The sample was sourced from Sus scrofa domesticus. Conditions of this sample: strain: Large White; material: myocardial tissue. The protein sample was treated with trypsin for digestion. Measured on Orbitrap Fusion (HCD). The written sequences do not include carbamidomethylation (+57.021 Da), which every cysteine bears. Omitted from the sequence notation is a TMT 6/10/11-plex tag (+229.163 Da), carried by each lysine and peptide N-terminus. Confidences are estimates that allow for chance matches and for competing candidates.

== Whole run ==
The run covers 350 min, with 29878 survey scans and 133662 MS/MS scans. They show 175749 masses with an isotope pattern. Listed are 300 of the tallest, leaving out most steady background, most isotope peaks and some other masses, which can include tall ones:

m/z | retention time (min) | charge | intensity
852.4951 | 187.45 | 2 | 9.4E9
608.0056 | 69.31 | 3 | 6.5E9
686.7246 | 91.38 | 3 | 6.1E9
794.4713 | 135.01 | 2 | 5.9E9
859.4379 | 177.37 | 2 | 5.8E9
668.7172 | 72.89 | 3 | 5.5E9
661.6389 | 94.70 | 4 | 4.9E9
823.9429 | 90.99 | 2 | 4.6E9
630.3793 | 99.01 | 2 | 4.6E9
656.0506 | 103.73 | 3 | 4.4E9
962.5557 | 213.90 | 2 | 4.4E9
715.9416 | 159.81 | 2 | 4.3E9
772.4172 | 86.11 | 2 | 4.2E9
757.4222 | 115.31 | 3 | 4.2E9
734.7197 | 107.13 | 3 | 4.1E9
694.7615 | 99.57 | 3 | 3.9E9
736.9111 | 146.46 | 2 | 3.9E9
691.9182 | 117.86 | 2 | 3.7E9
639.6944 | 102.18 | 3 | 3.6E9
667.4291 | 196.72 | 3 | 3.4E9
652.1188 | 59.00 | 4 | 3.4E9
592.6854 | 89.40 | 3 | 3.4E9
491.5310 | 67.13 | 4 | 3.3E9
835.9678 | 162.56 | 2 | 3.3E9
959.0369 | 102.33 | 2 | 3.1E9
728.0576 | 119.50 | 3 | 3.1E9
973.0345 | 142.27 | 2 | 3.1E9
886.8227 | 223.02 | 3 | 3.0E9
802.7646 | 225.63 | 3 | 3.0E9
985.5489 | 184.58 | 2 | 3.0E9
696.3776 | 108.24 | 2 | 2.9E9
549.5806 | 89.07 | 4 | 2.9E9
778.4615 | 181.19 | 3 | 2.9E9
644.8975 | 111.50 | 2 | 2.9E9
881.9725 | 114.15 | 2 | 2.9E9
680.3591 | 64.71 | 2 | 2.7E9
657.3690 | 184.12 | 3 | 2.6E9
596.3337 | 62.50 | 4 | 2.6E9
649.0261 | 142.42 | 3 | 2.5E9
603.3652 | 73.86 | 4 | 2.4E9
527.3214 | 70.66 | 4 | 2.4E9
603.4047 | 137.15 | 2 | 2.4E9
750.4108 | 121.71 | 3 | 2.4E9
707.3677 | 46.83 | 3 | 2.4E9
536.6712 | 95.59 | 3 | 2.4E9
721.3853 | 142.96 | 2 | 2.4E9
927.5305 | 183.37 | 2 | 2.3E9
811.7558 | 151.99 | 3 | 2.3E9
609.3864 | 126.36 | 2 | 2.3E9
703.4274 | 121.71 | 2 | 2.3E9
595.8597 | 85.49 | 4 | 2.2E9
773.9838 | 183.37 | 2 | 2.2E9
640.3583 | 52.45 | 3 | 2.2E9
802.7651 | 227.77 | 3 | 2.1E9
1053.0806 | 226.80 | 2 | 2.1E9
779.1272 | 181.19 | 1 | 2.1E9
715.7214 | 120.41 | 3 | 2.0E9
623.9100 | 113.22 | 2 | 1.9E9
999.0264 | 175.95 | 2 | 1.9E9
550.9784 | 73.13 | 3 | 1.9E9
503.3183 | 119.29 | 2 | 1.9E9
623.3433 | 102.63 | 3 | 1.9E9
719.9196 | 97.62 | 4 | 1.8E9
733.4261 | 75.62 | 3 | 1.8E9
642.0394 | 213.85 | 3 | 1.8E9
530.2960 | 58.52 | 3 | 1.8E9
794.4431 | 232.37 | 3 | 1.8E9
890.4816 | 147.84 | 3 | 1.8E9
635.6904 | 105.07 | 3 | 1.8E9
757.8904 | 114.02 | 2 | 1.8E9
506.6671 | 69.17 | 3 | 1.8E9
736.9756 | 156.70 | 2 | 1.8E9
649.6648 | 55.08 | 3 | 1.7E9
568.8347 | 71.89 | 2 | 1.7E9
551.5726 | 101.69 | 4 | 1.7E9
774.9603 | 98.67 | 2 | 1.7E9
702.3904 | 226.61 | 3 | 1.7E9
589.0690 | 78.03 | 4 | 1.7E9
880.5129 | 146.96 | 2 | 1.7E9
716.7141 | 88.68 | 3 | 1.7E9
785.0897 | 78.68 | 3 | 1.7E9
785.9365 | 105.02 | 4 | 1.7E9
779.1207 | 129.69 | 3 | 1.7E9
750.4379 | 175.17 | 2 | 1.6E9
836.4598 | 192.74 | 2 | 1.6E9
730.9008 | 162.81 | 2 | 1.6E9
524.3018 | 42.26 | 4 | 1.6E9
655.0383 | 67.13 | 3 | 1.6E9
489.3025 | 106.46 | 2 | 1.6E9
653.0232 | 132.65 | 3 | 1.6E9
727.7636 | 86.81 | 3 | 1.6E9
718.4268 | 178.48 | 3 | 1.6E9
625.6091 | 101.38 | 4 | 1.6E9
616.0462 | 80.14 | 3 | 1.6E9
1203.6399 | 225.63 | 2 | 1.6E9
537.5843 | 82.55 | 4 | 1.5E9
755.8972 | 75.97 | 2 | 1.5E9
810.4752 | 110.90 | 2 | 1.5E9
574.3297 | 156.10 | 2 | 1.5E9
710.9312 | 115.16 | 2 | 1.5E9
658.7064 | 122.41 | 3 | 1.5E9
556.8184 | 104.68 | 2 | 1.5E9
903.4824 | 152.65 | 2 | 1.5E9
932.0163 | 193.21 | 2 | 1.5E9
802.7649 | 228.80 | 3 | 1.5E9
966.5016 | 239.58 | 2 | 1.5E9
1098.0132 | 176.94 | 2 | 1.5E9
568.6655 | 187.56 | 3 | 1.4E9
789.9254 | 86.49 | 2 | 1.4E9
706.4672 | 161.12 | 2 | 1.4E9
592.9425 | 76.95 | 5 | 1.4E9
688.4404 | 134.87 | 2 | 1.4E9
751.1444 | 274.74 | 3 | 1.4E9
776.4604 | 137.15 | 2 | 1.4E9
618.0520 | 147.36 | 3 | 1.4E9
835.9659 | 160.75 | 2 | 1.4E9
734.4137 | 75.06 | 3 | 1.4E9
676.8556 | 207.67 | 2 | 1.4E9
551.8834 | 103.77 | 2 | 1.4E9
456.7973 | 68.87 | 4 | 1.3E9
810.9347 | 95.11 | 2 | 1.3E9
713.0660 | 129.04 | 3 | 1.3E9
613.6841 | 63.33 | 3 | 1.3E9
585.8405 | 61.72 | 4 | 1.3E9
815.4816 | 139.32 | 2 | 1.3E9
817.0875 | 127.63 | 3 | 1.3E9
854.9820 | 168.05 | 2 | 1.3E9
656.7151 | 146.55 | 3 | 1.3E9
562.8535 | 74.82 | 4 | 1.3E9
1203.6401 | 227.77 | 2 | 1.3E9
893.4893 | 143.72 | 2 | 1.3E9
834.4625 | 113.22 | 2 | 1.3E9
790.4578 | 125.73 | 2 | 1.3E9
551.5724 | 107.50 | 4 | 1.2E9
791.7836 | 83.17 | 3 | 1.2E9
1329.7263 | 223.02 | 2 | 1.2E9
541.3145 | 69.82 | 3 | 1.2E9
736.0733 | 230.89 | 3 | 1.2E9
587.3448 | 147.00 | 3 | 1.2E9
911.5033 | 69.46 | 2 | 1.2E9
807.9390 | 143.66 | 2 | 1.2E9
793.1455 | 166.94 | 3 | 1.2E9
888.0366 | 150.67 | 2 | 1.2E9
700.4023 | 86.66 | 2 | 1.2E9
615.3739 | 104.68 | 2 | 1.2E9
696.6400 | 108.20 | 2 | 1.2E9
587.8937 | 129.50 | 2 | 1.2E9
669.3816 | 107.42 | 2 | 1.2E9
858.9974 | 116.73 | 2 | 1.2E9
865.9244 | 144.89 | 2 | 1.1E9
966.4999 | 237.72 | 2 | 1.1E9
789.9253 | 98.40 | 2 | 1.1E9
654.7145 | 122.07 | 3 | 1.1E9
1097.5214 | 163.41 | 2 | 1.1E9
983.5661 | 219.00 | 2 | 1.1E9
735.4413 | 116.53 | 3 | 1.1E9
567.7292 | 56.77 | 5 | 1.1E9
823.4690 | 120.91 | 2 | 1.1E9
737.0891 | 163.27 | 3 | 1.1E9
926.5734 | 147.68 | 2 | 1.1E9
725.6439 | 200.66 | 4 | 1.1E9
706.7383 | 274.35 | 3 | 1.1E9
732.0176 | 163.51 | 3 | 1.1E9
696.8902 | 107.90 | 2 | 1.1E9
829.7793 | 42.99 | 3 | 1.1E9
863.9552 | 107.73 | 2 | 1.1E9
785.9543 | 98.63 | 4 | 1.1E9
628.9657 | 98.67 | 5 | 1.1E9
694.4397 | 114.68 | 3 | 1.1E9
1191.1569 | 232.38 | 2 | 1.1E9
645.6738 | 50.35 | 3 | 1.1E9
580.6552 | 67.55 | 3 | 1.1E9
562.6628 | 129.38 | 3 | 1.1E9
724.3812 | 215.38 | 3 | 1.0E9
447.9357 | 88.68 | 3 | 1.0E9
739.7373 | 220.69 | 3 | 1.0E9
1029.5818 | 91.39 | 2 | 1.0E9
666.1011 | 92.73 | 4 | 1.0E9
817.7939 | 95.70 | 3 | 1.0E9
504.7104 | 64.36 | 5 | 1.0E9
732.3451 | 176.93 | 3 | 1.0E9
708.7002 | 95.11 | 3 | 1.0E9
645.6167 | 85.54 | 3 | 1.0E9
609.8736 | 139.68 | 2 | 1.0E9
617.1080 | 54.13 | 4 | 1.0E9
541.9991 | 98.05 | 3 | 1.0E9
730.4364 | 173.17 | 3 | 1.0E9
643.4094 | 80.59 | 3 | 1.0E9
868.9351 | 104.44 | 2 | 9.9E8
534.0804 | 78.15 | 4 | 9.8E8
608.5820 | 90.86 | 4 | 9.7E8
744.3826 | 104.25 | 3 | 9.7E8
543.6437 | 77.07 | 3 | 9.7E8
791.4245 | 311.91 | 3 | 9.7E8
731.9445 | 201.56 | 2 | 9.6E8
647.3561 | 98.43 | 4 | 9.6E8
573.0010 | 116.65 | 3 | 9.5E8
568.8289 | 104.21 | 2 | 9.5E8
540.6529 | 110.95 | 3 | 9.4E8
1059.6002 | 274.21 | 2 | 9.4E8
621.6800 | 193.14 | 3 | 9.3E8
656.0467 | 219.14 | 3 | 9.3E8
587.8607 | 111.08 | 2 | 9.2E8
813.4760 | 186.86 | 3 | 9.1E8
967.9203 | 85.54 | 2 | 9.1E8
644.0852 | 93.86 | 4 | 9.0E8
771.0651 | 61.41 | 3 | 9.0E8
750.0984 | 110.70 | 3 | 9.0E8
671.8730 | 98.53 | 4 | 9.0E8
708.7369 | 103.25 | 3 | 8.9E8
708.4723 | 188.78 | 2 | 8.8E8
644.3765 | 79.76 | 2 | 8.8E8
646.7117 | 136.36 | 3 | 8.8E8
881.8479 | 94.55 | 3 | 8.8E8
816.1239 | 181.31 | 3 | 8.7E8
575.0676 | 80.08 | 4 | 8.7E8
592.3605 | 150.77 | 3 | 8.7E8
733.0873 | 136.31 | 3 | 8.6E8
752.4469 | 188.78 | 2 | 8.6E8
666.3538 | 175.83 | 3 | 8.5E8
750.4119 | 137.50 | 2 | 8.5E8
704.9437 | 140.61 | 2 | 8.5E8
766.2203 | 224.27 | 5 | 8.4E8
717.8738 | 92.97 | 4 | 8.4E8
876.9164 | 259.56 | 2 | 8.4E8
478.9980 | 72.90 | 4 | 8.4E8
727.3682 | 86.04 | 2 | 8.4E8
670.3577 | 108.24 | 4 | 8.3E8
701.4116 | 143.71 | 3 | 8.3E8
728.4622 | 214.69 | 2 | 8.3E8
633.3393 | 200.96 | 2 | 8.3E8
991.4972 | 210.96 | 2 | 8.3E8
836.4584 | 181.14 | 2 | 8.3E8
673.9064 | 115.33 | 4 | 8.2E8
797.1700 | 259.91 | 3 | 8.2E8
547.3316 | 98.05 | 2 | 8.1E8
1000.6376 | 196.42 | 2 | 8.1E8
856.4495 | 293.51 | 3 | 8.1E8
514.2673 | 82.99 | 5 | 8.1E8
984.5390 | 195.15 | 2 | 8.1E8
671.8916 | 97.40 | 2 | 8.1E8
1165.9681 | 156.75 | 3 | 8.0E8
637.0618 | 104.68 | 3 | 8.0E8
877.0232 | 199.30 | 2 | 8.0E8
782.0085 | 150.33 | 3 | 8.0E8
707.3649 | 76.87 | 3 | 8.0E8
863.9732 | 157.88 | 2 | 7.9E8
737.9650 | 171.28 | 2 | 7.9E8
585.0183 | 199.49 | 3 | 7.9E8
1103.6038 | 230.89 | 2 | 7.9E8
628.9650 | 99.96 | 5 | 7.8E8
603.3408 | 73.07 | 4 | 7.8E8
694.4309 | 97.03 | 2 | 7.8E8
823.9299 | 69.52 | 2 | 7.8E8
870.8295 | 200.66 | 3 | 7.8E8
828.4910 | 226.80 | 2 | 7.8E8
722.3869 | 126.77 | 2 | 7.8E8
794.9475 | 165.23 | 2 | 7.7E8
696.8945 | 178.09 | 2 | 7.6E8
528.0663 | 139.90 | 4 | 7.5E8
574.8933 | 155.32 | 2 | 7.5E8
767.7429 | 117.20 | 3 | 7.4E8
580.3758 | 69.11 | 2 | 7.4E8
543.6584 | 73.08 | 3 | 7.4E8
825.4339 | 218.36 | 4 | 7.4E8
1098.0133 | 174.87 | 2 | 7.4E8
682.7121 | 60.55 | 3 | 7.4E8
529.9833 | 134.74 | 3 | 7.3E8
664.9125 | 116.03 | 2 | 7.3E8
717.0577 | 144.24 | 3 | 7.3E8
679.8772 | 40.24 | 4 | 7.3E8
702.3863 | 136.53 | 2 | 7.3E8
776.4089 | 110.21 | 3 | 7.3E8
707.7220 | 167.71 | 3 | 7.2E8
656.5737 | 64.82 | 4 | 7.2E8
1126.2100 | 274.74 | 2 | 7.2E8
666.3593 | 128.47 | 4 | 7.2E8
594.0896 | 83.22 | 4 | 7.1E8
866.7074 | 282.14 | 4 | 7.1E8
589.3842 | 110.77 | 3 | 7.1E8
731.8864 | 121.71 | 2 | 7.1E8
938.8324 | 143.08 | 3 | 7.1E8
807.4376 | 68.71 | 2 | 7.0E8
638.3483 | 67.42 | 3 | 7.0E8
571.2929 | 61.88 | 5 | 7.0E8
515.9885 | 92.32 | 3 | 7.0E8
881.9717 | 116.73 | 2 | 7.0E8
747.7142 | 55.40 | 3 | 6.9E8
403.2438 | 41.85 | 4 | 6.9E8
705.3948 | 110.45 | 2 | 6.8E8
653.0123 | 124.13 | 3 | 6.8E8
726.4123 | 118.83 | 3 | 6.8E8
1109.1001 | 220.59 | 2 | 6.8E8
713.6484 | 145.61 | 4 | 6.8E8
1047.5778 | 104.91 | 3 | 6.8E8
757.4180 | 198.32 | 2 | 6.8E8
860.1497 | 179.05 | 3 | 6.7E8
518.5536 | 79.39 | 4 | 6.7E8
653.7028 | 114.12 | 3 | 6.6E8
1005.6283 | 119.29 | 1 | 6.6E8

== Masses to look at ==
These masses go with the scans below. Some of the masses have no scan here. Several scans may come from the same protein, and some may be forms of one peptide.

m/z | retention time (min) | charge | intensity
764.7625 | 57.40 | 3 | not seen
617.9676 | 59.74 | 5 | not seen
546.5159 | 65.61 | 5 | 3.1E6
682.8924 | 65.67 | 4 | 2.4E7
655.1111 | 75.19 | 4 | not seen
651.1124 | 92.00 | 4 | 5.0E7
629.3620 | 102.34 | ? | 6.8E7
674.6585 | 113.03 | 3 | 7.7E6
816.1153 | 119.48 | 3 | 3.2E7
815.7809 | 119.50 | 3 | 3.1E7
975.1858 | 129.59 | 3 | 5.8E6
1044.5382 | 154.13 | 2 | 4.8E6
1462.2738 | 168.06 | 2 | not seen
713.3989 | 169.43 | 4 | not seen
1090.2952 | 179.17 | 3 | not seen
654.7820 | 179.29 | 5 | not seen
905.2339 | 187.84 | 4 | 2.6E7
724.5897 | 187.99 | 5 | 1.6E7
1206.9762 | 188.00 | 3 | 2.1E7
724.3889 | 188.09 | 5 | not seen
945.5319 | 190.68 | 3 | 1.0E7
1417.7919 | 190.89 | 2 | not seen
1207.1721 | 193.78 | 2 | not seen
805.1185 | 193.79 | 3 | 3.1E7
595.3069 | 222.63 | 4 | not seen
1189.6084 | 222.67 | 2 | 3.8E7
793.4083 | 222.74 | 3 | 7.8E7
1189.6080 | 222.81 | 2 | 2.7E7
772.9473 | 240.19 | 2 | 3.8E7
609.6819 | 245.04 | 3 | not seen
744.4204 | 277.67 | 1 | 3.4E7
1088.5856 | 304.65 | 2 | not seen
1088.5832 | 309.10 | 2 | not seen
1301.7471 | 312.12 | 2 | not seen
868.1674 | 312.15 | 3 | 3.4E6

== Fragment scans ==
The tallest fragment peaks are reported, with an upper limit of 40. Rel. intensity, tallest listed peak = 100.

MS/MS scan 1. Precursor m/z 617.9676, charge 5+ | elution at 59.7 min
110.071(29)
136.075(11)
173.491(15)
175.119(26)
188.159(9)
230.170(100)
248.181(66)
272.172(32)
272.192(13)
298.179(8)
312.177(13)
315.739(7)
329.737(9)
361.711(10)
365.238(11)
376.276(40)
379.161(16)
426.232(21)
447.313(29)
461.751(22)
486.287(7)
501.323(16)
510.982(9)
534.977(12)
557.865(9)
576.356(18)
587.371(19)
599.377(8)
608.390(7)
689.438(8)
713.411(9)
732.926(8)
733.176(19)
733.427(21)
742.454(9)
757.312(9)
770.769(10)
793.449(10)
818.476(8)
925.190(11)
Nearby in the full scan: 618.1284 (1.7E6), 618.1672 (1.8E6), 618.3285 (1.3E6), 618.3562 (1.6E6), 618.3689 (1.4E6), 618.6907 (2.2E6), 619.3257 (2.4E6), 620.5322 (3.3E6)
Fragment ions:
376.276,y1 +K
587.371,y7++
742.454,y11++
329.737,b2++ +AK
534.977,b10+++
793.449,b10-NH3++
136.075,Imm-Y
230.170,tag ion
First choice: AKPVWYAGRDPAAAPATGNKK (confidence 60%)

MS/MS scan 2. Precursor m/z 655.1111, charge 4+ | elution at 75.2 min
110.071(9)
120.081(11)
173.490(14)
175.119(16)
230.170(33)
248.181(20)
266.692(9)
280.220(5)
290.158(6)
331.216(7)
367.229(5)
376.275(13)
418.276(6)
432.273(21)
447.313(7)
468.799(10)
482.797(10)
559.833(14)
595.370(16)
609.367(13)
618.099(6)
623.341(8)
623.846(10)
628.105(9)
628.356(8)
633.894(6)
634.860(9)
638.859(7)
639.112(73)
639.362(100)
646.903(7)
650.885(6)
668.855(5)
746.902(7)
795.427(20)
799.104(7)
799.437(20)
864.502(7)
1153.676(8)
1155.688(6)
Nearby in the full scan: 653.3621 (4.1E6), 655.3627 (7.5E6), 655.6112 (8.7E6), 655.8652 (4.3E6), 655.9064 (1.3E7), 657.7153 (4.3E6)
Fragment ions:
175.119,y1 +R
266.692,y2++ +K
331.216,y3++ +E
432.273,b3++ +KFE
482.797,b4++ +T
559.833,b6++ +PG
609.367,b7++ +V
639.112,parent-CH4SO++++
120.081,Imm-F
230.170,tag ion
639.362,parent-CH4SO++++ isotope
First choice: KFETPGVM(ox)QFTSEEKR (confidence 99%)

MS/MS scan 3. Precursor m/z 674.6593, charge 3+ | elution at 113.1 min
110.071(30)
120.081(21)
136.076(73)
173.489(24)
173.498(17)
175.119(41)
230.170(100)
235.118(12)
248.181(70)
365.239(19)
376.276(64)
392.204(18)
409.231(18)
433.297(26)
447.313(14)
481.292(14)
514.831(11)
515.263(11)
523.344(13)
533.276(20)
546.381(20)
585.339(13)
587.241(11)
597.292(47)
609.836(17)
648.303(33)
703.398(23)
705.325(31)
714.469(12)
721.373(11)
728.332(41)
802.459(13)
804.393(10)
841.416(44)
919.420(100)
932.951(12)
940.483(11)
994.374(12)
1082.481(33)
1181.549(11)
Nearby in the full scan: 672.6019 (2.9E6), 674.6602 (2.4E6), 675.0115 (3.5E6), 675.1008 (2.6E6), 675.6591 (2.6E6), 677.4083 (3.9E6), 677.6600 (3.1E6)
Fragment ions:
175.119,y1 +R
409.231,y3 +PH
597.292,y5 +GM
728.332,y6 +M
841.416,y7 +I
940.483,y8 +V
533.276,b3 +SSE
648.303,b4 +N(deam)
705.325,b5 +G
804.393,b6 +V
919.420,b7 +D
1082.481,b8 +Y
1181.549,b9 +V
392.204,y3-NH3
515.263,b3-H2O
235.118,int PH
110.071,Imm-H
136.076,Imm-Y
230.170,tag ion
First choice: SSEN(deam)GVDYVIMGMPHR (confidence 99%)

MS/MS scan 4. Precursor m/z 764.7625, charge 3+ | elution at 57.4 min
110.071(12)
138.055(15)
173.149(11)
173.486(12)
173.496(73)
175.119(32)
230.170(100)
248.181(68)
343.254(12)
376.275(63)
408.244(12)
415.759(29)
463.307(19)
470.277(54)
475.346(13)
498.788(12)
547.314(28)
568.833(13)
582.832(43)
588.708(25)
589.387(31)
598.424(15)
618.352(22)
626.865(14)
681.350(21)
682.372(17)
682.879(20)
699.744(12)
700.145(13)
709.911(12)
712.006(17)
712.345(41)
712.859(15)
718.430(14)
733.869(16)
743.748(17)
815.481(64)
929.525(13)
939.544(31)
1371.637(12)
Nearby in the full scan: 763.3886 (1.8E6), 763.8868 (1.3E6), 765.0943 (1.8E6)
Fragment ions:
376.275,y1 +K
475.346,y2 +V
589.387,y3 +N
718.430,y4 +E
815.481,y5 +P
408.244,y5++
929.525,y6 +N
598.424,b3 +RVI
939.544,b6 +PED
470.277,b6++
498.788,b7++ +G
547.314,b8++ +P
582.832,b9++ +A
618.352,b10++ +A
230.170,tag ion
First choice: RVIPEDGPAAQNPENVK (confidence 99%)

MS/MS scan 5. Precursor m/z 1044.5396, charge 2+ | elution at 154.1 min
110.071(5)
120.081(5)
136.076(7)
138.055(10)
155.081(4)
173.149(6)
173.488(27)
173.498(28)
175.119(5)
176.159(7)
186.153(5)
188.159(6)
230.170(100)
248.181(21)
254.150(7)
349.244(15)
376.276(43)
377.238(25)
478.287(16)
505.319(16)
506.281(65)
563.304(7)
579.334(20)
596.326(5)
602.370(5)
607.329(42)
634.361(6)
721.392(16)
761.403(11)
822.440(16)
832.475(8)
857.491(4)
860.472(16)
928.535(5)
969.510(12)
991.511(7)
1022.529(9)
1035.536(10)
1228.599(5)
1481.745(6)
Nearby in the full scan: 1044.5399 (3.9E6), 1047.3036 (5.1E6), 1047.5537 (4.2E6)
Fragment ions:
376.276,y1 +K
505.319,y2 +E
634.361,y3 +E
721.392,y4 +S
822.440,y5 +T
969.510,y6 +F
1228.599,y8 +MQ
1481.745,y11 +PGV
377.238,b1 +F
506.281,b2 +E
607.329,b3 +T
761.403,b5 +PG
860.472,b6 +V
991.511,b7 +M
349.244,a1
478.287,a2
579.334,a3
832.475,a6
1035.536,parent-H2O++
155.081,int PG
254.150,int PGV
120.081,Imm-F
230.170,tag ion
First choice: FETPGVMQFTSEEK (confidence 99%)

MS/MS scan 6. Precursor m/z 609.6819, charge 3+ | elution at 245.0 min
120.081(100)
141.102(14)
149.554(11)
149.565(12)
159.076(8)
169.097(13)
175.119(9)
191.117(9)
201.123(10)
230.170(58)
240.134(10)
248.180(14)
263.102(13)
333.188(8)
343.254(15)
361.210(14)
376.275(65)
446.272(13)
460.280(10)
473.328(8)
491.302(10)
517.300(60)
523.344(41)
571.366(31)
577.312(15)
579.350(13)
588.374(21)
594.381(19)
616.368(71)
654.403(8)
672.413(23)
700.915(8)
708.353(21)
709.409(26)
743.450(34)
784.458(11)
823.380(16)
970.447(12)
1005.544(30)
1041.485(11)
Fragment ions:
376.275,y1 +K
523.344,y2 +F
594.381,y3 +A
709.409,y4 +D
343.254,b1 +L
571.366,b3 +LD
672.413,b4 +T
743.450,b5 +A
1005.544,b7 +FD
654.403,b4-H2O
263.102,int FD
120.081,Imm-F
230.170,tag ion
First choice: LLDTAFDLDAFK (confidence 99%)
Likely co-fragmented peptide: MVGVPAAFDMMLTGR, 3+, precursor 608.98. Ions: y1 175.119, y3 333.188, y4 446.272, b2 460.280, b3 517.300, y5 577.312, b4 616.368, y6 708.353, b6 784.458, y7 823.380, y8 970.447, y9 1041.485

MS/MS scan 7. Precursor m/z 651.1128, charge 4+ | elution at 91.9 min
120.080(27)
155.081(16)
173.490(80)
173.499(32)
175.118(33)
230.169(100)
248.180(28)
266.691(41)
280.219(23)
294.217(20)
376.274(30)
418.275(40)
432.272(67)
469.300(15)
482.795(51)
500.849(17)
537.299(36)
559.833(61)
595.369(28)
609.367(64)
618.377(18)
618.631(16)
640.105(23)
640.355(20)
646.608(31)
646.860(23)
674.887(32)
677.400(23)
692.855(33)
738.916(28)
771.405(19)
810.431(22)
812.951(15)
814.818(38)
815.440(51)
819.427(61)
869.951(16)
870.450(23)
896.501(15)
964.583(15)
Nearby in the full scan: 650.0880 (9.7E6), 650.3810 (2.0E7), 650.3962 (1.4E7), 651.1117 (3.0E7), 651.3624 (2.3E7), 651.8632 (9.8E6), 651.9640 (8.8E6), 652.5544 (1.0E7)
Relative to scan 2, the neutral mass is about 15.99 Da lighter. The peaks in common include that scan's b3++, b4++, b6++, b7++, y1 and y2++.
Fragment ions:
175.118,y1 +R
266.691,y2++ +K
692.855,y9++
819.427,y12++ +PGV
869.951,y13++ +T
294.217,b1++ +K
432.272,b3++ +FE
964.583,b4 +T
482.795,b4++
559.833,b6++ +PG
609.367,b7++ +V
674.887,b8++ +M
738.916,b9++ +Q
646.608,parent-H2O++++
646.860,parent-NH3++++
155.081,int PG
120.080,Imm-F
230.169,tag ion
870.450,y13++ isotope
First choice: KFETPGVMQFTSEEKR (confidence 99%)

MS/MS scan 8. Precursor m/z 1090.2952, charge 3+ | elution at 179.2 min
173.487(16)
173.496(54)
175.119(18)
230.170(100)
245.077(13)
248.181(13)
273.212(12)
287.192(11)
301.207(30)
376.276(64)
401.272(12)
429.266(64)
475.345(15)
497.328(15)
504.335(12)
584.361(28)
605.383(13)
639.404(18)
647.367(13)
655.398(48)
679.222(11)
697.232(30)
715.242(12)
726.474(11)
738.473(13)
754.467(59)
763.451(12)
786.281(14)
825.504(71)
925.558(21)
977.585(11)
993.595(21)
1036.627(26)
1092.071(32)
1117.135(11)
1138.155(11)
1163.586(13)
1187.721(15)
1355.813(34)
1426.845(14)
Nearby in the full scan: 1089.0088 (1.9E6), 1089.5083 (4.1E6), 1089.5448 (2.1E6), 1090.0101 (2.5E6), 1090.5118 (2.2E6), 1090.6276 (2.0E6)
Fragment ions:
175.119,y1 +R
1036.627,y9
925.558,y14++
1138.155,y18++
301.207,b1 +A
429.266,b2 +Q
639.404,b4 +PL
738.473,b5 +V
1117.135,b17++
273.212,a1
401.272,a2
230.170,tag ion
First choice: AQPLVGAQPNVDKLVEDHLAVQSLIR (confidence 90%)

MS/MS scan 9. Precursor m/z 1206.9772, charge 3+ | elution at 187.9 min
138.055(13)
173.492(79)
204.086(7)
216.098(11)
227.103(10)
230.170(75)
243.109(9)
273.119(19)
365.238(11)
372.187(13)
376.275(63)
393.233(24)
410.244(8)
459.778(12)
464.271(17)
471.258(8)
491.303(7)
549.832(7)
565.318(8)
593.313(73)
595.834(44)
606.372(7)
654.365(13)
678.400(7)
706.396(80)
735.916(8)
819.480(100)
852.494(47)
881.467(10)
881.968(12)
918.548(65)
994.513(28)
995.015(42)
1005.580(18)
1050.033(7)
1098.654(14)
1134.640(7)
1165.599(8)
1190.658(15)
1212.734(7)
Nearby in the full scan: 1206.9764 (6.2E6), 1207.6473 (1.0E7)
Fragment ions:
376.275,y1 +K
491.303,y2 +D
654.365,y3 +Y
1098.654,y5 +SK
549.832,y5++
606.372,y6++ +I
881.467,y10++
994.513,y12++ +PE
393.233,b1 +Y
464.271,b2 +A
593.313,b3 +E
706.396,b4 +L
819.480,b5 +L
918.548,b6 +V
1005.580,b7 +S
1190.658,b9 +QG
1050.033,y13-NH3++
365.238,a1
565.318,a3
678.400,a4
216.098,int SQ
227.103,int PE
243.109,int NQ
273.119,int SQG
372.187,int VSQG
230.170,tag ion
881.968,y10++ isotope
995.015,y12++ isotope
First choice: YAELLVSQGVVNQPEYEEEISKYDK isolated at M+1 (confidence 85%)

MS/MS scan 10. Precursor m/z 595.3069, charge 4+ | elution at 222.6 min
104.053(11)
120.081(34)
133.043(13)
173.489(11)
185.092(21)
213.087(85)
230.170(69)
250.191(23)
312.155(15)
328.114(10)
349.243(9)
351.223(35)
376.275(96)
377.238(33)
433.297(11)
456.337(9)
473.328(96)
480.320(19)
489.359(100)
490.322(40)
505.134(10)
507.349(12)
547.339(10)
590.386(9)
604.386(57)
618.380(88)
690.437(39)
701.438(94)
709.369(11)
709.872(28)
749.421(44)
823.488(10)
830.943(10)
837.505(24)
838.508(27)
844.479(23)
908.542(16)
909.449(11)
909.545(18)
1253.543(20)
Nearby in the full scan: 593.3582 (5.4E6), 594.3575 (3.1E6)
Fragment ions:
376.275,y1 +K
489.359,y2 +L
604.386,y3 +D
701.438,y4 +P
351.223,y4++
377.238,b1 +F
490.322,b2 +L
618.380,b3 +Q
749.421,b4 +M
909.449,b5 +C
1253.543,b8 +NDD
349.243,a1
590.386,a3
185.092,int DP-CO
213.087,int DP
312.155,int PDV
328.114,int DDP
505.134,int CNDD
104.053,Imm-M
120.081,Imm-F
133.043,Imm-C(cam)
230.170,tag ion
First choice: FLQMCNDDPDVLPDLK (confidence 99%)

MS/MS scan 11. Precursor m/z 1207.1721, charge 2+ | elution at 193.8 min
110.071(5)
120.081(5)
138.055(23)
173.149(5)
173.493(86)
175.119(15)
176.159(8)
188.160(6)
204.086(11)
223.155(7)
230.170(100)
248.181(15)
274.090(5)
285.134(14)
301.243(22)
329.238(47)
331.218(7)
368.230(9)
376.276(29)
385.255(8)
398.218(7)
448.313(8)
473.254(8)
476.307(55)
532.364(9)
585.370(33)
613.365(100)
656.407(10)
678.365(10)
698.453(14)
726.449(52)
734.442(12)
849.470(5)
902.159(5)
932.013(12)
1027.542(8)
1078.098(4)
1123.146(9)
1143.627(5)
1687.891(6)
Fragment ions:
175.119,y1 +R
385.255,y3 +PL
656.407,y6 +SAL
1027.542,y10
1687.891,y16
329.238,b1 +V
476.307,b2 +F
613.365,b3 +H
726.449,b4 +L
368.230,y3-NH3
301.243,a1
448.313,a2
585.370,a3
698.453,a4
285.134,int FH
398.218,int FHL
110.071,Imm-H
120.081,Imm-F
230.170,tag ion
First choice: VFHLPTTTFIGGQESALPLR (confidence 90%)

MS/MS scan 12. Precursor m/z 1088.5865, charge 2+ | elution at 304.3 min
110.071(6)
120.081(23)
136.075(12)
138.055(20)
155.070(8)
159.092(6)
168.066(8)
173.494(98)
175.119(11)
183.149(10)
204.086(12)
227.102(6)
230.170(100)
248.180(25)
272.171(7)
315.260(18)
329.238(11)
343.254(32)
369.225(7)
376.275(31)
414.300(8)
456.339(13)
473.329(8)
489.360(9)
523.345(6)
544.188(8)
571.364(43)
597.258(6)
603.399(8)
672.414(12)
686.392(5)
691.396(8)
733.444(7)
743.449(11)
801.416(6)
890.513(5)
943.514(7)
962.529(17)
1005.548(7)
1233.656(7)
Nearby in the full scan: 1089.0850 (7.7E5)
Against scan 6, the neutral mass is about 349.13 Da heavier. Shared peaks include that scan's b1, b3, b4, b5 and b7. Shifted by that mass: scan 6's y3 to 943.514 (y6 here).
Fragment ions:
943.514,y6
343.254,b1 +L
456.339,b2 +L
571.364,b3 +D
672.414,b4 +T
743.449,b5 +A
890.513,b6 +F
1005.548,b7 +D
1233.656,b9 +LD
962.529,b13++
315.260,a1
691.396,int DAFK
120.081,Imm-F
230.170,tag ion
First choice: LLDTAFDLDAFKN(deam)FS (confidence 75%); or LLDTAFDLDAFKNFS isolated at M+1 (confidence 15%)
The 1 Da shift has two readings: isotope or deamidation.

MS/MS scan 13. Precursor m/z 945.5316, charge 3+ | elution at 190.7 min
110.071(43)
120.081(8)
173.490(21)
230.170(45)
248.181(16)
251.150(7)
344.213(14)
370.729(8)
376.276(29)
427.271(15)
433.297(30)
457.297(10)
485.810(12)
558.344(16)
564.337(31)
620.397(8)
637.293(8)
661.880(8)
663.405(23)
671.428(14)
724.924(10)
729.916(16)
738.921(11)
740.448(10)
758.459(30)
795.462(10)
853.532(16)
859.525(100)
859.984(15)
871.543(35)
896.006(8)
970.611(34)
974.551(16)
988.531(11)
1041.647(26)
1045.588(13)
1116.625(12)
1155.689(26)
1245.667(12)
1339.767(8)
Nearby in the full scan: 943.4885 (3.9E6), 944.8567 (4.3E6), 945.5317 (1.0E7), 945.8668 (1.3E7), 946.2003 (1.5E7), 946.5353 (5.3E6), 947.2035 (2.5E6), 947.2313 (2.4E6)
Fragment ions:
376.276,y1 +K
433.297,y2 +G
564.337,y3 +M
663.405,y4 +V
859.525,y6 +PV
974.551,y7 +D
1045.588,y8 +A
1116.625,y9 +A
1245.667,y10 +E
344.213,b1 +N
457.297,b2 +I
558.344,b3 +T
671.428,b4 +L
758.459,b5 +S
871.543,b6 +L
970.611,b7 +V
1041.647,b8 +A
1155.689,b9 +N
1339.767,b11 +PS
738.921,b12++ +H
795.462,b13++ +L
859.984,b14++ +E
988.531,b17++ +AAD
740.448,b5-H2O
853.532,b6-H2O
729.916,b12-H2O++
251.150,int HL
110.071,Imm-H
230.170,tag ion
First choice: NITLSLVANPSHLEAADPVVMGK (confidence 99%)

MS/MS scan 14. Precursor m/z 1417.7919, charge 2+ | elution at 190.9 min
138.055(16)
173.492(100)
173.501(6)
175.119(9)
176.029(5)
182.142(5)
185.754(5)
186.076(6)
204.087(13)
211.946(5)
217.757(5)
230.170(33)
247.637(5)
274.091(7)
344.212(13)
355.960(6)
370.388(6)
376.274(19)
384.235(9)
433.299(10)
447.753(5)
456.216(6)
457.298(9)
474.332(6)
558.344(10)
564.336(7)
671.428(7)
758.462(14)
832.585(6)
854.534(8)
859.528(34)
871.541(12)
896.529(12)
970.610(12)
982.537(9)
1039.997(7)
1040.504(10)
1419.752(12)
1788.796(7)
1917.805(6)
Same neutral mass as scan 13, at another charge and at about the same time. Shared peaks include scan 13's b4, b5, b6, b7, y1, y2, y3 and y6.
Fragment ions:
376.274,y1 +K
433.299,y2 +G
564.336,y3 +M
859.528,y6 +PVV
982.537,y17++
344.212,b1 +N
457.298,b2 +I
558.344,b3 +T
671.428,b4 +L
758.462,b5 +S
871.541,b6 +L
970.610,b7 +V
230.170,tag ion
First choice: NITLSLVANPSHLEAADPVVMGK (confidence 99%)

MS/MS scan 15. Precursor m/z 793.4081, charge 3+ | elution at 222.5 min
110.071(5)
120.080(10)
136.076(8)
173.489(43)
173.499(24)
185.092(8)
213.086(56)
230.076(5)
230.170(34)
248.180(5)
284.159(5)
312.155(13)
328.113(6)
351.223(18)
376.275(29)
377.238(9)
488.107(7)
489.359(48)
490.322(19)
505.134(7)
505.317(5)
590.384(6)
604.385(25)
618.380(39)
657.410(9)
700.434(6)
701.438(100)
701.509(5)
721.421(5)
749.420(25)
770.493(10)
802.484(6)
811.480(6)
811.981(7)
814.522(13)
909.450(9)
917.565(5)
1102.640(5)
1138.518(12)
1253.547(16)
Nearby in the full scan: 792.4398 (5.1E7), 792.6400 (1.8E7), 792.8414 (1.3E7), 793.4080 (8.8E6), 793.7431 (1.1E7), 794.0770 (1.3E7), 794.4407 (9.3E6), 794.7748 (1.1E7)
Same neutral mass as scan 10, in a different charge state and at about the same time. Recurring here: that scan's b4, b5, b8, y1, y2, y3, y4 and y4++.
Fragment ions:
376.275,y1 +K
489.359,y2 +L
604.385,y3 +D
701.438,y4 +P
351.223,y4++
814.522,y5 +L
377.238,b1 +F
490.322,b2 +L
618.380,b3 +Q
749.420,b4 +M
909.450,b5 +C
1138.518,b7 +ND
1253.547,b8 +D
590.384,a3
721.421,a4
185.092,int DP-CO
213.086,int DP
230.076,int ND
312.155,int PDV
328.113,int DDP
505.134,int CNDD
120.080,Imm-F
230.170,tag ion
First choice: FLQMCNDDPDVLPDLK (confidence 99%)

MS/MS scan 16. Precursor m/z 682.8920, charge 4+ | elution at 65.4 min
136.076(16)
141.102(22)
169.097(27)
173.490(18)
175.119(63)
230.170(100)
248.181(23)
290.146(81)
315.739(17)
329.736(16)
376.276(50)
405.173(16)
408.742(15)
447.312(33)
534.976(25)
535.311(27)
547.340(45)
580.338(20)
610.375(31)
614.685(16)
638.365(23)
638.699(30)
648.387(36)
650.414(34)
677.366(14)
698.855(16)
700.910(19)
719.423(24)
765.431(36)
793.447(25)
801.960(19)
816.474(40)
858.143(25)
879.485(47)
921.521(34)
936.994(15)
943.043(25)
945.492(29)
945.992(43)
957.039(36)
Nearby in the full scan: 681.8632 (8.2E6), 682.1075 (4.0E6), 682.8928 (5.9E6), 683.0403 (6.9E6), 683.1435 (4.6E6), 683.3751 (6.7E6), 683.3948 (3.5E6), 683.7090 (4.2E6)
Fragment ions:
376.276,y1 +K
547.340,y3 +GN
648.387,y4 +T
719.423,y5 +A
816.474,y6 +P
408.742,y6++
329.736,b2++ +AK
801.960,b10++
534.976,b10+++
921.521,b13++ +PAA
614.685,b13+++
957.039,b14++ +A
638.365,b14+++
793.447,b10-NH3++
136.076,Imm-Y
230.170,tag ion
535.311,b10+++ isotope
638.699,b14+++ isotope
First choice: AKPVWYAGRDPAAAPATGNK (confidence 90%)

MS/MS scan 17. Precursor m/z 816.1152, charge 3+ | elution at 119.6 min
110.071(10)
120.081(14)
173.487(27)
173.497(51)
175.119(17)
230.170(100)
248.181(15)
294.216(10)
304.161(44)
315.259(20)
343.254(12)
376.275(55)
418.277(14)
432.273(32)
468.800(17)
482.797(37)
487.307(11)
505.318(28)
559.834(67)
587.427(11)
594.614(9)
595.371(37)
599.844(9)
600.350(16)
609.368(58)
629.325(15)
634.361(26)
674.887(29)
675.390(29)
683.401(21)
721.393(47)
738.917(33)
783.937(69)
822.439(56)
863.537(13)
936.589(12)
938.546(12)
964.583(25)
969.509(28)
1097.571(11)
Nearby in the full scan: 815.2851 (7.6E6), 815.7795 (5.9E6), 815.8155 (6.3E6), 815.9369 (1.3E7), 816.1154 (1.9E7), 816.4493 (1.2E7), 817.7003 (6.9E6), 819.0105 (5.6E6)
Fragment ions:
376.275,y1 +K
505.318,y2 +E
634.361,y3 +E
721.393,y4 +S
822.439,y5 +T
969.509,y6 +F
1097.571,y7 +Q
587.427,b1 +K
294.216,b1++
863.537,b3 +FE
432.273,b3++
964.583,b4 +T
482.797,b4++
559.834,b6++ +PG
609.368,b7++ +V
674.887,b8++ +M
738.917,b9++ +Q
487.307,y2-H2O
936.589,a4
120.081,Imm-F
230.170,tag ion
675.390,b8++ isotope
First choice: KFETPGVMQFTSEEK isolated at M+1 (confidence 99%)

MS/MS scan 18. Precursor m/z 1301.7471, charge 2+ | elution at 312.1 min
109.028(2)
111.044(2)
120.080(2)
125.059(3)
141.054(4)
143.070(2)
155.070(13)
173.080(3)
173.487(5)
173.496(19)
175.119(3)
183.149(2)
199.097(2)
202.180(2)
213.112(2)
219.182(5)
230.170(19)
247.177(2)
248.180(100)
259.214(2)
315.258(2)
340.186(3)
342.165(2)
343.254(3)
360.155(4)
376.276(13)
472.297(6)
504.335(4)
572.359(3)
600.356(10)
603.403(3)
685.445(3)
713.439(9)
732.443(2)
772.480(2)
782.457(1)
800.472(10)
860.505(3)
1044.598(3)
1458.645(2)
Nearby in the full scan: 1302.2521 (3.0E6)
Fragment ions:
376.276,y1 +K
504.335,y2 +Q
603.403,y3 +V
732.443,y4 +E
860.505,y5 +Q
343.254,b1 +L
472.297,b2 +E
600.356,b3 +Q
713.439,b4 +L
800.472,b5 +S
1044.598,b7 +PF
782.457,b5-H2O
315.258,a1
572.359,a3
685.445,a4
772.480,a5
360.155,int PFD
120.080,Imm-F
230.170,tag ion
First choice: LEQLSPFPFDLLLQEVQK (confidence 99%)

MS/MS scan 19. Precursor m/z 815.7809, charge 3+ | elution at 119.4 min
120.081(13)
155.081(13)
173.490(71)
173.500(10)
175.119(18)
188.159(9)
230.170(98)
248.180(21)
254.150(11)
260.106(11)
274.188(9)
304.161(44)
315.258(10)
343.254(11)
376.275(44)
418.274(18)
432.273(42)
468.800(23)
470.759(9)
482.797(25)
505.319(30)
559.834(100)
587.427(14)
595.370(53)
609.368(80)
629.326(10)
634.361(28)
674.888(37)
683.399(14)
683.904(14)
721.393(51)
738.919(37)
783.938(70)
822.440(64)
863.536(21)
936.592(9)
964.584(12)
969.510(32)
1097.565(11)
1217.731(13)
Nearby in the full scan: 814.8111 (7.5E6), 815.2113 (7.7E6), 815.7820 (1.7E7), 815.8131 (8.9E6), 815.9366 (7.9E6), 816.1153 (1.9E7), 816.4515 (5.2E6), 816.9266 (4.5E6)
Against scan 7, the neutral mass is about 156.10 Da lighter. Shared peaks include that scan's b3++, b4, b4++, b6++, b7++, b8++ and b9++.
Fragment ions:
376.275,y1 +K
505.319,y2 +E
634.361,y3 +E
721.393,y4 +S
822.440,y5 +T
969.510,y6 +F
1097.565,y7 +Q
587.427,b1 +K
863.536,b3 +FE
432.273,b3++
964.584,b4 +T
482.797,b4++
559.834,b6++ +PG
1217.731,b7 +V
609.368,b7++
674.888,b8++ +M
738.919,b9++ +Q
936.592,a4
155.081,int PG
254.150,int PGV
260.106,int MQ
120.081,Imm-F
230.170,tag ion
First choice: KFETPGVMQFTSEEK (confidence 99%)

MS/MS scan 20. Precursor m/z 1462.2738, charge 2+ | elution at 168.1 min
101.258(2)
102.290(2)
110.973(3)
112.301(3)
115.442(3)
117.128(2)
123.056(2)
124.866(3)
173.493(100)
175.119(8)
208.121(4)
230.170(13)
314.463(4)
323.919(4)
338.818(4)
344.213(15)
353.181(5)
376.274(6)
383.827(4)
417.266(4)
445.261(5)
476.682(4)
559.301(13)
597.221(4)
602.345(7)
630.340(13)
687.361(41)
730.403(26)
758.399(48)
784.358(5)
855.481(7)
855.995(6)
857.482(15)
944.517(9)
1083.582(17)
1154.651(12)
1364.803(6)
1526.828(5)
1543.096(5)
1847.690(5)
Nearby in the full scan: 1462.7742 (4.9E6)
Fragment ions:
175.119,y1 +R
857.482,y9
944.517,y10 +S
1154.651,y12 +PL
1083.582,y22++
344.213,b1 +N
445.261,b2 +T
559.301,b3 +N
630.340,b4 +A
687.361,b5 +G
758.399,b6 +A
417.266,a2
602.345,a4
730.403,a6
353.181,int PPGT
230.170,tag ion
First choice: NTNAGAPPGTAYQSPLPLSPGSLSAVAR (confidence 90%)

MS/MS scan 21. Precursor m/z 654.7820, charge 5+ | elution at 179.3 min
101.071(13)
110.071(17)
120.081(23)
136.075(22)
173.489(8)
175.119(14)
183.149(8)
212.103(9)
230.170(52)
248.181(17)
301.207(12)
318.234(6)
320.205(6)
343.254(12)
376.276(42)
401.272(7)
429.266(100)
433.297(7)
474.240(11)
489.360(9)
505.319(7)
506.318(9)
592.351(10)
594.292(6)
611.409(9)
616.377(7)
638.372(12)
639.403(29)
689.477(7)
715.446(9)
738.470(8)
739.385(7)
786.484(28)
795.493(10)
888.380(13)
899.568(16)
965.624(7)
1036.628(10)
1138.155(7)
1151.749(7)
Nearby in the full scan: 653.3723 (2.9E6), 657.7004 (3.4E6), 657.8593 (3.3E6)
Fragment ions:
175.119,y1 +R
616.377,y5
715.446,y6 +V
786.484,y7 +A
899.568,y8 +L
1036.628,y9 +H
1138.155,y18++
301.207,b1 +A
429.266,b2 +Q
639.403,b4 +PL
738.470,b5 +V
795.493,b6 +G
401.272,a2
611.409,a4
212.103,int PN
101.071,Imm-Q
110.071,Imm-H
230.170,tag ion
First choice: AQPLVGAQPNVDKLVEDHLAVQSLIR isolated at M+1 (confidence 90%)

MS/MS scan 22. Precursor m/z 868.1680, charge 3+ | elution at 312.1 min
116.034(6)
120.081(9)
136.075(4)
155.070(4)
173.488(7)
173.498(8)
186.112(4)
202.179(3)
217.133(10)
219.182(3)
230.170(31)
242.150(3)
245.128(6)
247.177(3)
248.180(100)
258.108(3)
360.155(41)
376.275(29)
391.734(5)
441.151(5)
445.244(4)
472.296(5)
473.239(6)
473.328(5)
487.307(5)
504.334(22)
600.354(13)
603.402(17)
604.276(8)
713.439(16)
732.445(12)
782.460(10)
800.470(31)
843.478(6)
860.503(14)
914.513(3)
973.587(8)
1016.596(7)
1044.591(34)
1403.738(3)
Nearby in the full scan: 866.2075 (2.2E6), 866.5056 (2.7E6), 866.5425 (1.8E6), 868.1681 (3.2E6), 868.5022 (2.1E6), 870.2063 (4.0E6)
Same neutral mass as scan 18, in a different charge state and at about the same time. The peaks in common include scan 18's b4, b5, b7, y1, y2, y3, y4 and y5.
Fragment ions:
376.275,y1 +K
504.334,y2 +Q
603.402,y3 +V
732.445,y4 +E
860.503,y5 +Q
973.587,y6 +L
472.296,b2 +LE
600.354,b3 +Q
713.439,b4 +L
800.470,b5 +S
1044.591,b7 +PF
1403.738,b10 +PFD
843.478,y5-NH3
782.460,b5-H2O
1016.596,a7
217.133,int PF-CO
242.150,int QL
245.128,int PF
258.108,int EQ
360.155,int PFD
445.244,int LSPF
473.239,int PFDL
604.276,int PFPFD
120.081,Imm-F
230.170,tag ion
First choice: LEQLSPFPFDLLLQEVQK (confidence 99%)

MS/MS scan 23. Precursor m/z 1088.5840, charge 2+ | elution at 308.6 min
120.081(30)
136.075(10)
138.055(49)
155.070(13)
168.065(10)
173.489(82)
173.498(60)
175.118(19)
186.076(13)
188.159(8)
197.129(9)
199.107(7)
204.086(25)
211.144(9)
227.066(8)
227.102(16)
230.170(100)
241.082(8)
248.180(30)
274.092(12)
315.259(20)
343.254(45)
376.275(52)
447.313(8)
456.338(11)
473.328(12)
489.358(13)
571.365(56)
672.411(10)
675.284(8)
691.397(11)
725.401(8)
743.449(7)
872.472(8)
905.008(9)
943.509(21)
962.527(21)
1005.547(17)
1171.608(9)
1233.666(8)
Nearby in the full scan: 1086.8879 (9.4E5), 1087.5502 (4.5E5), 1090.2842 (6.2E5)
Against scan 6, the neutral mass is about 349.13 Da heavier. Recurring here: that scan's b1, b3, b4, b5 and b7. Shifted by that mass: that scan's y1 to 725.401 (y4 here), y2 to 872.472 (y5 here), y3 to 943.509 (y6 here).
Fragment ions:
725.401,y4
872.472,y5 +F
943.509,y6 +A
1171.608,y8 +LD
343.254,b1 +L
456.338,b2 +L
571.365,b3 +D
672.411,b4 +T
743.449,b5 +A
1005.547,b7 +FD
1233.666,b9 +LD
905.008,b12++ +AFK
962.527,b13++ +N(deam)
315.259,a1
691.397,int DAFK
120.081,Imm-F
230.170,tag ion
First choice: LLDTAFDLDAFKN(deam)FS (confidence 95%)

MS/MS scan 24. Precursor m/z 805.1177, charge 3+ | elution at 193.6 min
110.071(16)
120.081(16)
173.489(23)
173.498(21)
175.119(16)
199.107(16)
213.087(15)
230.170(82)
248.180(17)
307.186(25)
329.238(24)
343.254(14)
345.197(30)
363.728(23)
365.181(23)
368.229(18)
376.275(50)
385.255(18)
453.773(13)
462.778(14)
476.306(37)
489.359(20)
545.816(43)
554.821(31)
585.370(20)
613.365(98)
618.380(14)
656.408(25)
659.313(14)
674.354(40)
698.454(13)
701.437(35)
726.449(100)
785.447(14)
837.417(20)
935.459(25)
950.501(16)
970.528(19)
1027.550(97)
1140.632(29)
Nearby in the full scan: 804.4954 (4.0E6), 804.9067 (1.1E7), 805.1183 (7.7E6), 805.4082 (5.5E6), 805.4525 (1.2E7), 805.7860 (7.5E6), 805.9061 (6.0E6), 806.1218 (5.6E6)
The same neutral mass as scan 11, at another charge and at about the same time. The peaks in common include that scan's b1, b2, b3, b4, y1, y3, y6 and y10.
Fragment ions:
175.119,y1 +R
385.255,y3 +PL
656.408,y6 +SAL
785.447,y7 +E
970.528,y9 +GQ
1027.550,y10 +G
1140.632,y11 +I
329.238,b1 +V
476.306,b2 +F
613.365,b3 +H
307.186,b3++
726.449,b4 +L
363.728,b4++
462.778,b6++ +PT
368.229,y3-NH3
453.773,b6-H2O++
554.821,b8-H2O++
585.370,a3
698.454,a4
199.107,int PT
110.071,Imm-H
120.081,Imm-F
230.170,tag ion
First choice: VFHLPTTTFIGGQESALPLR (confidence 99%)

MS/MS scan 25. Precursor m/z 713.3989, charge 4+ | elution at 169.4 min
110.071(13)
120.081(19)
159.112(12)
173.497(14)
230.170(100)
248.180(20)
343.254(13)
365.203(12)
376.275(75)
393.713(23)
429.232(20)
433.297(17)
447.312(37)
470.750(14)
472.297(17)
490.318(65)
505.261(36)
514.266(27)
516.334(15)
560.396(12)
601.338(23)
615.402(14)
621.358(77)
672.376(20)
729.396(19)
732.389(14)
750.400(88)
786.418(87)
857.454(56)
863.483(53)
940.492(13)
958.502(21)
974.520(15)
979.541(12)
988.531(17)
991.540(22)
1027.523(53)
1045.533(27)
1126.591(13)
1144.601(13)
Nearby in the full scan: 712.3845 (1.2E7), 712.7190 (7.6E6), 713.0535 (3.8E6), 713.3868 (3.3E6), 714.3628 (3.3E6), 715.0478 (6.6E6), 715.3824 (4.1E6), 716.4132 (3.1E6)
Compared with scan 13, this peptide measures about 15.99 Da heavier. Recurring here: that scan's b17++, y1 and y2.
Fragment ions:
376.275,y1 +K
433.297,y2 +G
988.531,b17++
516.334,y3-CH4SO
615.402,y4-CH4SO
979.541,b17-H2O++
110.071,Imm-H
230.170,tag ion
First choice: NITLSLVANPSHLEAADPVVM(ox)GK (confidence 60%)
Likely co-fragmented peptide: LEEAGGATSVQIEMNK, 3+, precursor 712.38. Ions: b2 472.297, y2 490.318, b3 601.338, y3 621.358, b4 672.376, b5 729.396, y4 750.400, b6 786.418, b7 857.454, y5 863.483, b8 958.502, y6 991.540, b9 1045.533, b10 1144.601

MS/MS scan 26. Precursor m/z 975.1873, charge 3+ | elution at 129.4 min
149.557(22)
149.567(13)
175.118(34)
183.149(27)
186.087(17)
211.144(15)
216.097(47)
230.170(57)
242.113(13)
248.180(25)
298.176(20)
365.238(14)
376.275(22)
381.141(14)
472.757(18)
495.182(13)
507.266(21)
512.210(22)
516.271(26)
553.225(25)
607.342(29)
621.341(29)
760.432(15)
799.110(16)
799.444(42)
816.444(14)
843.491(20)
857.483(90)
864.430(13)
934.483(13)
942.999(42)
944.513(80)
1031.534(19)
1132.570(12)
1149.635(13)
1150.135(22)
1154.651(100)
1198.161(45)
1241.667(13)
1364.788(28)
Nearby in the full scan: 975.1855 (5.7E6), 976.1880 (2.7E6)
The same neutral mass as scan 20, at another charge, but 39 min earlier. Recurring here: that scan's y1, y9, y10 and y12.
Fragment ions:
175.118,y1 +R
760.432,y8
857.483,y9 +P
944.513,y10 +S
472.757,y10++
1154.651,y12 +PL
1364.788,y14 +PL
242.113,int SPG
298.176,int SPL
230.170,tag ion
First choice: NTNAGAPPGTAYQSPLPLSPGSLSAVAR (confidence 60%)

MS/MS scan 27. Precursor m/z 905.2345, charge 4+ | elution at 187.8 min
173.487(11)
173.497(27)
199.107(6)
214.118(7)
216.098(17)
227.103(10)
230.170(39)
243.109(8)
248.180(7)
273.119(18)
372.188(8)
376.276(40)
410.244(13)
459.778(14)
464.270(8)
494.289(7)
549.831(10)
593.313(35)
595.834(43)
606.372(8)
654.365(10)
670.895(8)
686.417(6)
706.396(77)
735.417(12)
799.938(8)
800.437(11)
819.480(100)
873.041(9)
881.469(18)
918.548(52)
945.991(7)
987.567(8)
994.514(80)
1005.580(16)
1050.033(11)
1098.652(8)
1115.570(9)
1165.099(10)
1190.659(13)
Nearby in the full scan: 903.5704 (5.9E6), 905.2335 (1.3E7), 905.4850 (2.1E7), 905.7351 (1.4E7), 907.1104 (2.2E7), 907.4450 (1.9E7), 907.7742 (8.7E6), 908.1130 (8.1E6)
Fragment ions:
376.276,y1 +K
654.365,y3 +YD
1098.652,y5 +SK
549.831,y5++
606.372,y6++ +I
670.895,y7++ +E
735.417,y8++ +E
799.938,y9++ +E
881.469,y10++ +Y
945.991,y11++ +E
994.514,y12++ +P
1115.570,y14++ +NQ
1165.099,y15++ +V
464.270,b2 +YA
593.313,b3 +E
706.396,b4 +L
819.480,b5 +L
918.548,b6 +V
1005.580,b7 +S
1190.659,b9 +QG
1050.033,y13-NH3++
987.567,b7-H2O
199.107,int PE-CO
214.118,int VN
216.098,int SQ
227.103,int PE
243.109,int NQ
273.119,int SQG
372.188,int VSQG
230.170,tag ion
800.437,y9++ isotope
First choice: YAELLVSQGVVNQPEYEEEISKYDK (confidence 99%)

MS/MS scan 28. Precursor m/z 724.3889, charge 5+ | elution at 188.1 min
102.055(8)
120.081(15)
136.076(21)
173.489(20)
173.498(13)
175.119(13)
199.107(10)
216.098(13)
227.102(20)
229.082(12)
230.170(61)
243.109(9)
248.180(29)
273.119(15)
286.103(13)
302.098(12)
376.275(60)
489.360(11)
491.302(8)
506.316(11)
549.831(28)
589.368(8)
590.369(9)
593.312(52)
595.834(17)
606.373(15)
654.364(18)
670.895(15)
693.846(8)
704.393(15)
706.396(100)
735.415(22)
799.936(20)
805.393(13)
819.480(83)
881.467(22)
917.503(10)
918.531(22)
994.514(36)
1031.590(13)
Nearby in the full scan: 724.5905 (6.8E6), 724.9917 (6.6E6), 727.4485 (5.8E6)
Same neutral mass as scan 27, at another charge and at about the same time. The peaks in common include that scan's y3, y5++, y6++, y7++, y8++, y9++, y10++ and y12++.
Fragment ions:
376.275,y1 +K
491.302,y2 +D
654.364,y3 +Y
506.316,y4++ +K
549.831,y5++ +S
606.373,y6++ +I
670.895,y7++ +E
735.415,y8++ +E
799.936,y9++ +E
881.467,y10++ +Y
994.514,y12++ +PE
593.312,b3 +YAE
706.396,b4 +L
819.480,b5 +L
199.107,int PE-CO
216.098,int SQ
227.102,int PE
243.109,int NQ
273.119,int SQG
102.055,Imm-E
136.076,Imm-Y
230.170,tag ion
First choice: YAELLVSQGVVNQPEYEEEISKYDK (confidence 99%)

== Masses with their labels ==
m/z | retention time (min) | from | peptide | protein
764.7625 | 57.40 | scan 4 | RVIPEDGPAAQNPENVK | OGDH
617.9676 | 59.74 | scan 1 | AKPVWYAGRDPAAAPATGNKK (uncertain) | OGDH, if the peptide is right
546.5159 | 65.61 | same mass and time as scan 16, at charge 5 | AKPVWYAGRDPAAAPATGNK | OGDH
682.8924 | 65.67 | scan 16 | AKPVWYAGRDPAAAPATGNK | OGDH
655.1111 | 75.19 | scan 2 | KFETPGVM(ox)QFTSEEKR | OGDH
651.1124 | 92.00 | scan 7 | KFETPGVMQFTSEEKR | OGDH
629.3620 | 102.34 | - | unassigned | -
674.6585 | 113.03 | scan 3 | SSEN(deam)GVDYVIMGMPHR | OGDH
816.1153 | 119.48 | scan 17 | KFETPGVMQFTSEEK isolated at M+1 | OGDH
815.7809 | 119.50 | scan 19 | KFETPGVMQFTSEEK | OGDH
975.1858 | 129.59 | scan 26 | NTNAGAPPGTAYQSPLPLSPGSLSAVAR (uncertain) | OGDH, if the peptide is right
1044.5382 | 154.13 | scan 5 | FETPGVMQFTSEEK | OGDH
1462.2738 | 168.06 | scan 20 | NTNAGAPPGTAYQSPLPLSPGSLSAVAR | OGDH
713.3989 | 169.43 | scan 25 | NITLSLVANPSHLEAADPVVM(ox)GK (uncertain) | OGDH, if the peptide is right
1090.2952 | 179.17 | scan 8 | AQPLVGAQPNVDKLVEDHLAVQSLIR | OGDH
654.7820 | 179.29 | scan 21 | AQPLVGAQPNVDKLVEDHLAVQSLIR isolated at M+1 | OGDH
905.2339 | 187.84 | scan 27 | YAELLVSQGVVNQPEYEEEISKYDK | OGDH
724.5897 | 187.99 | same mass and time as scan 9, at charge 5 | YAELLVSQGVVNQPEYEEEISKYDK isolated at M+1 | OGDH
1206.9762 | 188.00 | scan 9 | YAELLVSQGVVNQPEYEEEISKYDK isolated at M+1 | OGDH
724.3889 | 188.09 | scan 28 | YAELLVSQGVVNQPEYEEEISKYDK | OGDH
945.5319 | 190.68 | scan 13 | NITLSLVANPSHLEAADPVVMGK | OGDH
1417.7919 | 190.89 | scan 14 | NITLSLVANPSHLEAADPVVMGK | OGDH
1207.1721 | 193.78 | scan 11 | VFHLPTTTFIGGQESALPLR | OGDH
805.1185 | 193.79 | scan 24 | VFHLPTTTFIGGQESALPLR | OGDH
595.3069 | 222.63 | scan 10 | FLQMCNDDPDVLPDLK | OGDH
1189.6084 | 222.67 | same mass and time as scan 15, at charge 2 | FLQMCNDDPDVLPDLK | OGDH
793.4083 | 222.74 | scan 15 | FLQMCNDDPDVLPDLK | OGDH
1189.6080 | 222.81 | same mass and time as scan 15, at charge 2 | FLQMCNDDPDVLPDLK | OGDH
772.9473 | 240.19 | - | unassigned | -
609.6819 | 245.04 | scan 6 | LLDTAFDLDAFK | OGDH
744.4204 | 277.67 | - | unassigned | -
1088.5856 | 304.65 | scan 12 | LLDTAFDLDAFKN(deam)FS (uncertain) | OGDH
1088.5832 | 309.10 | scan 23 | LLDTAFDLDAFKN(deam)FS | OGDH
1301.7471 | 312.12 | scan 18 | LEQLSPFPFDLLLQEVQK | OGDH
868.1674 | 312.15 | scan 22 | LEQLSPFPFDLLLQEVQK | OGDH

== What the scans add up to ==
- Scans 2, 3, 4, 5, 6, 7, 8, 9, 10, 11, 12, 13, 14, 15, 16, 17, 18, 19, 20, 21, 22, 23, 24, 27 and 28: 15 peptides of 2-oxoglutarate dehydrogenase complex component E1 (OGDH, A0A286ZV48). These scans cover residues 82-135, 185-204, 237-252, 297-312, 365-387, 540-564, 755-770, 840-856, 887-904, 937-956 and 966-980 of its 980 residues. Scans 1, 25 and 26 may belong here too.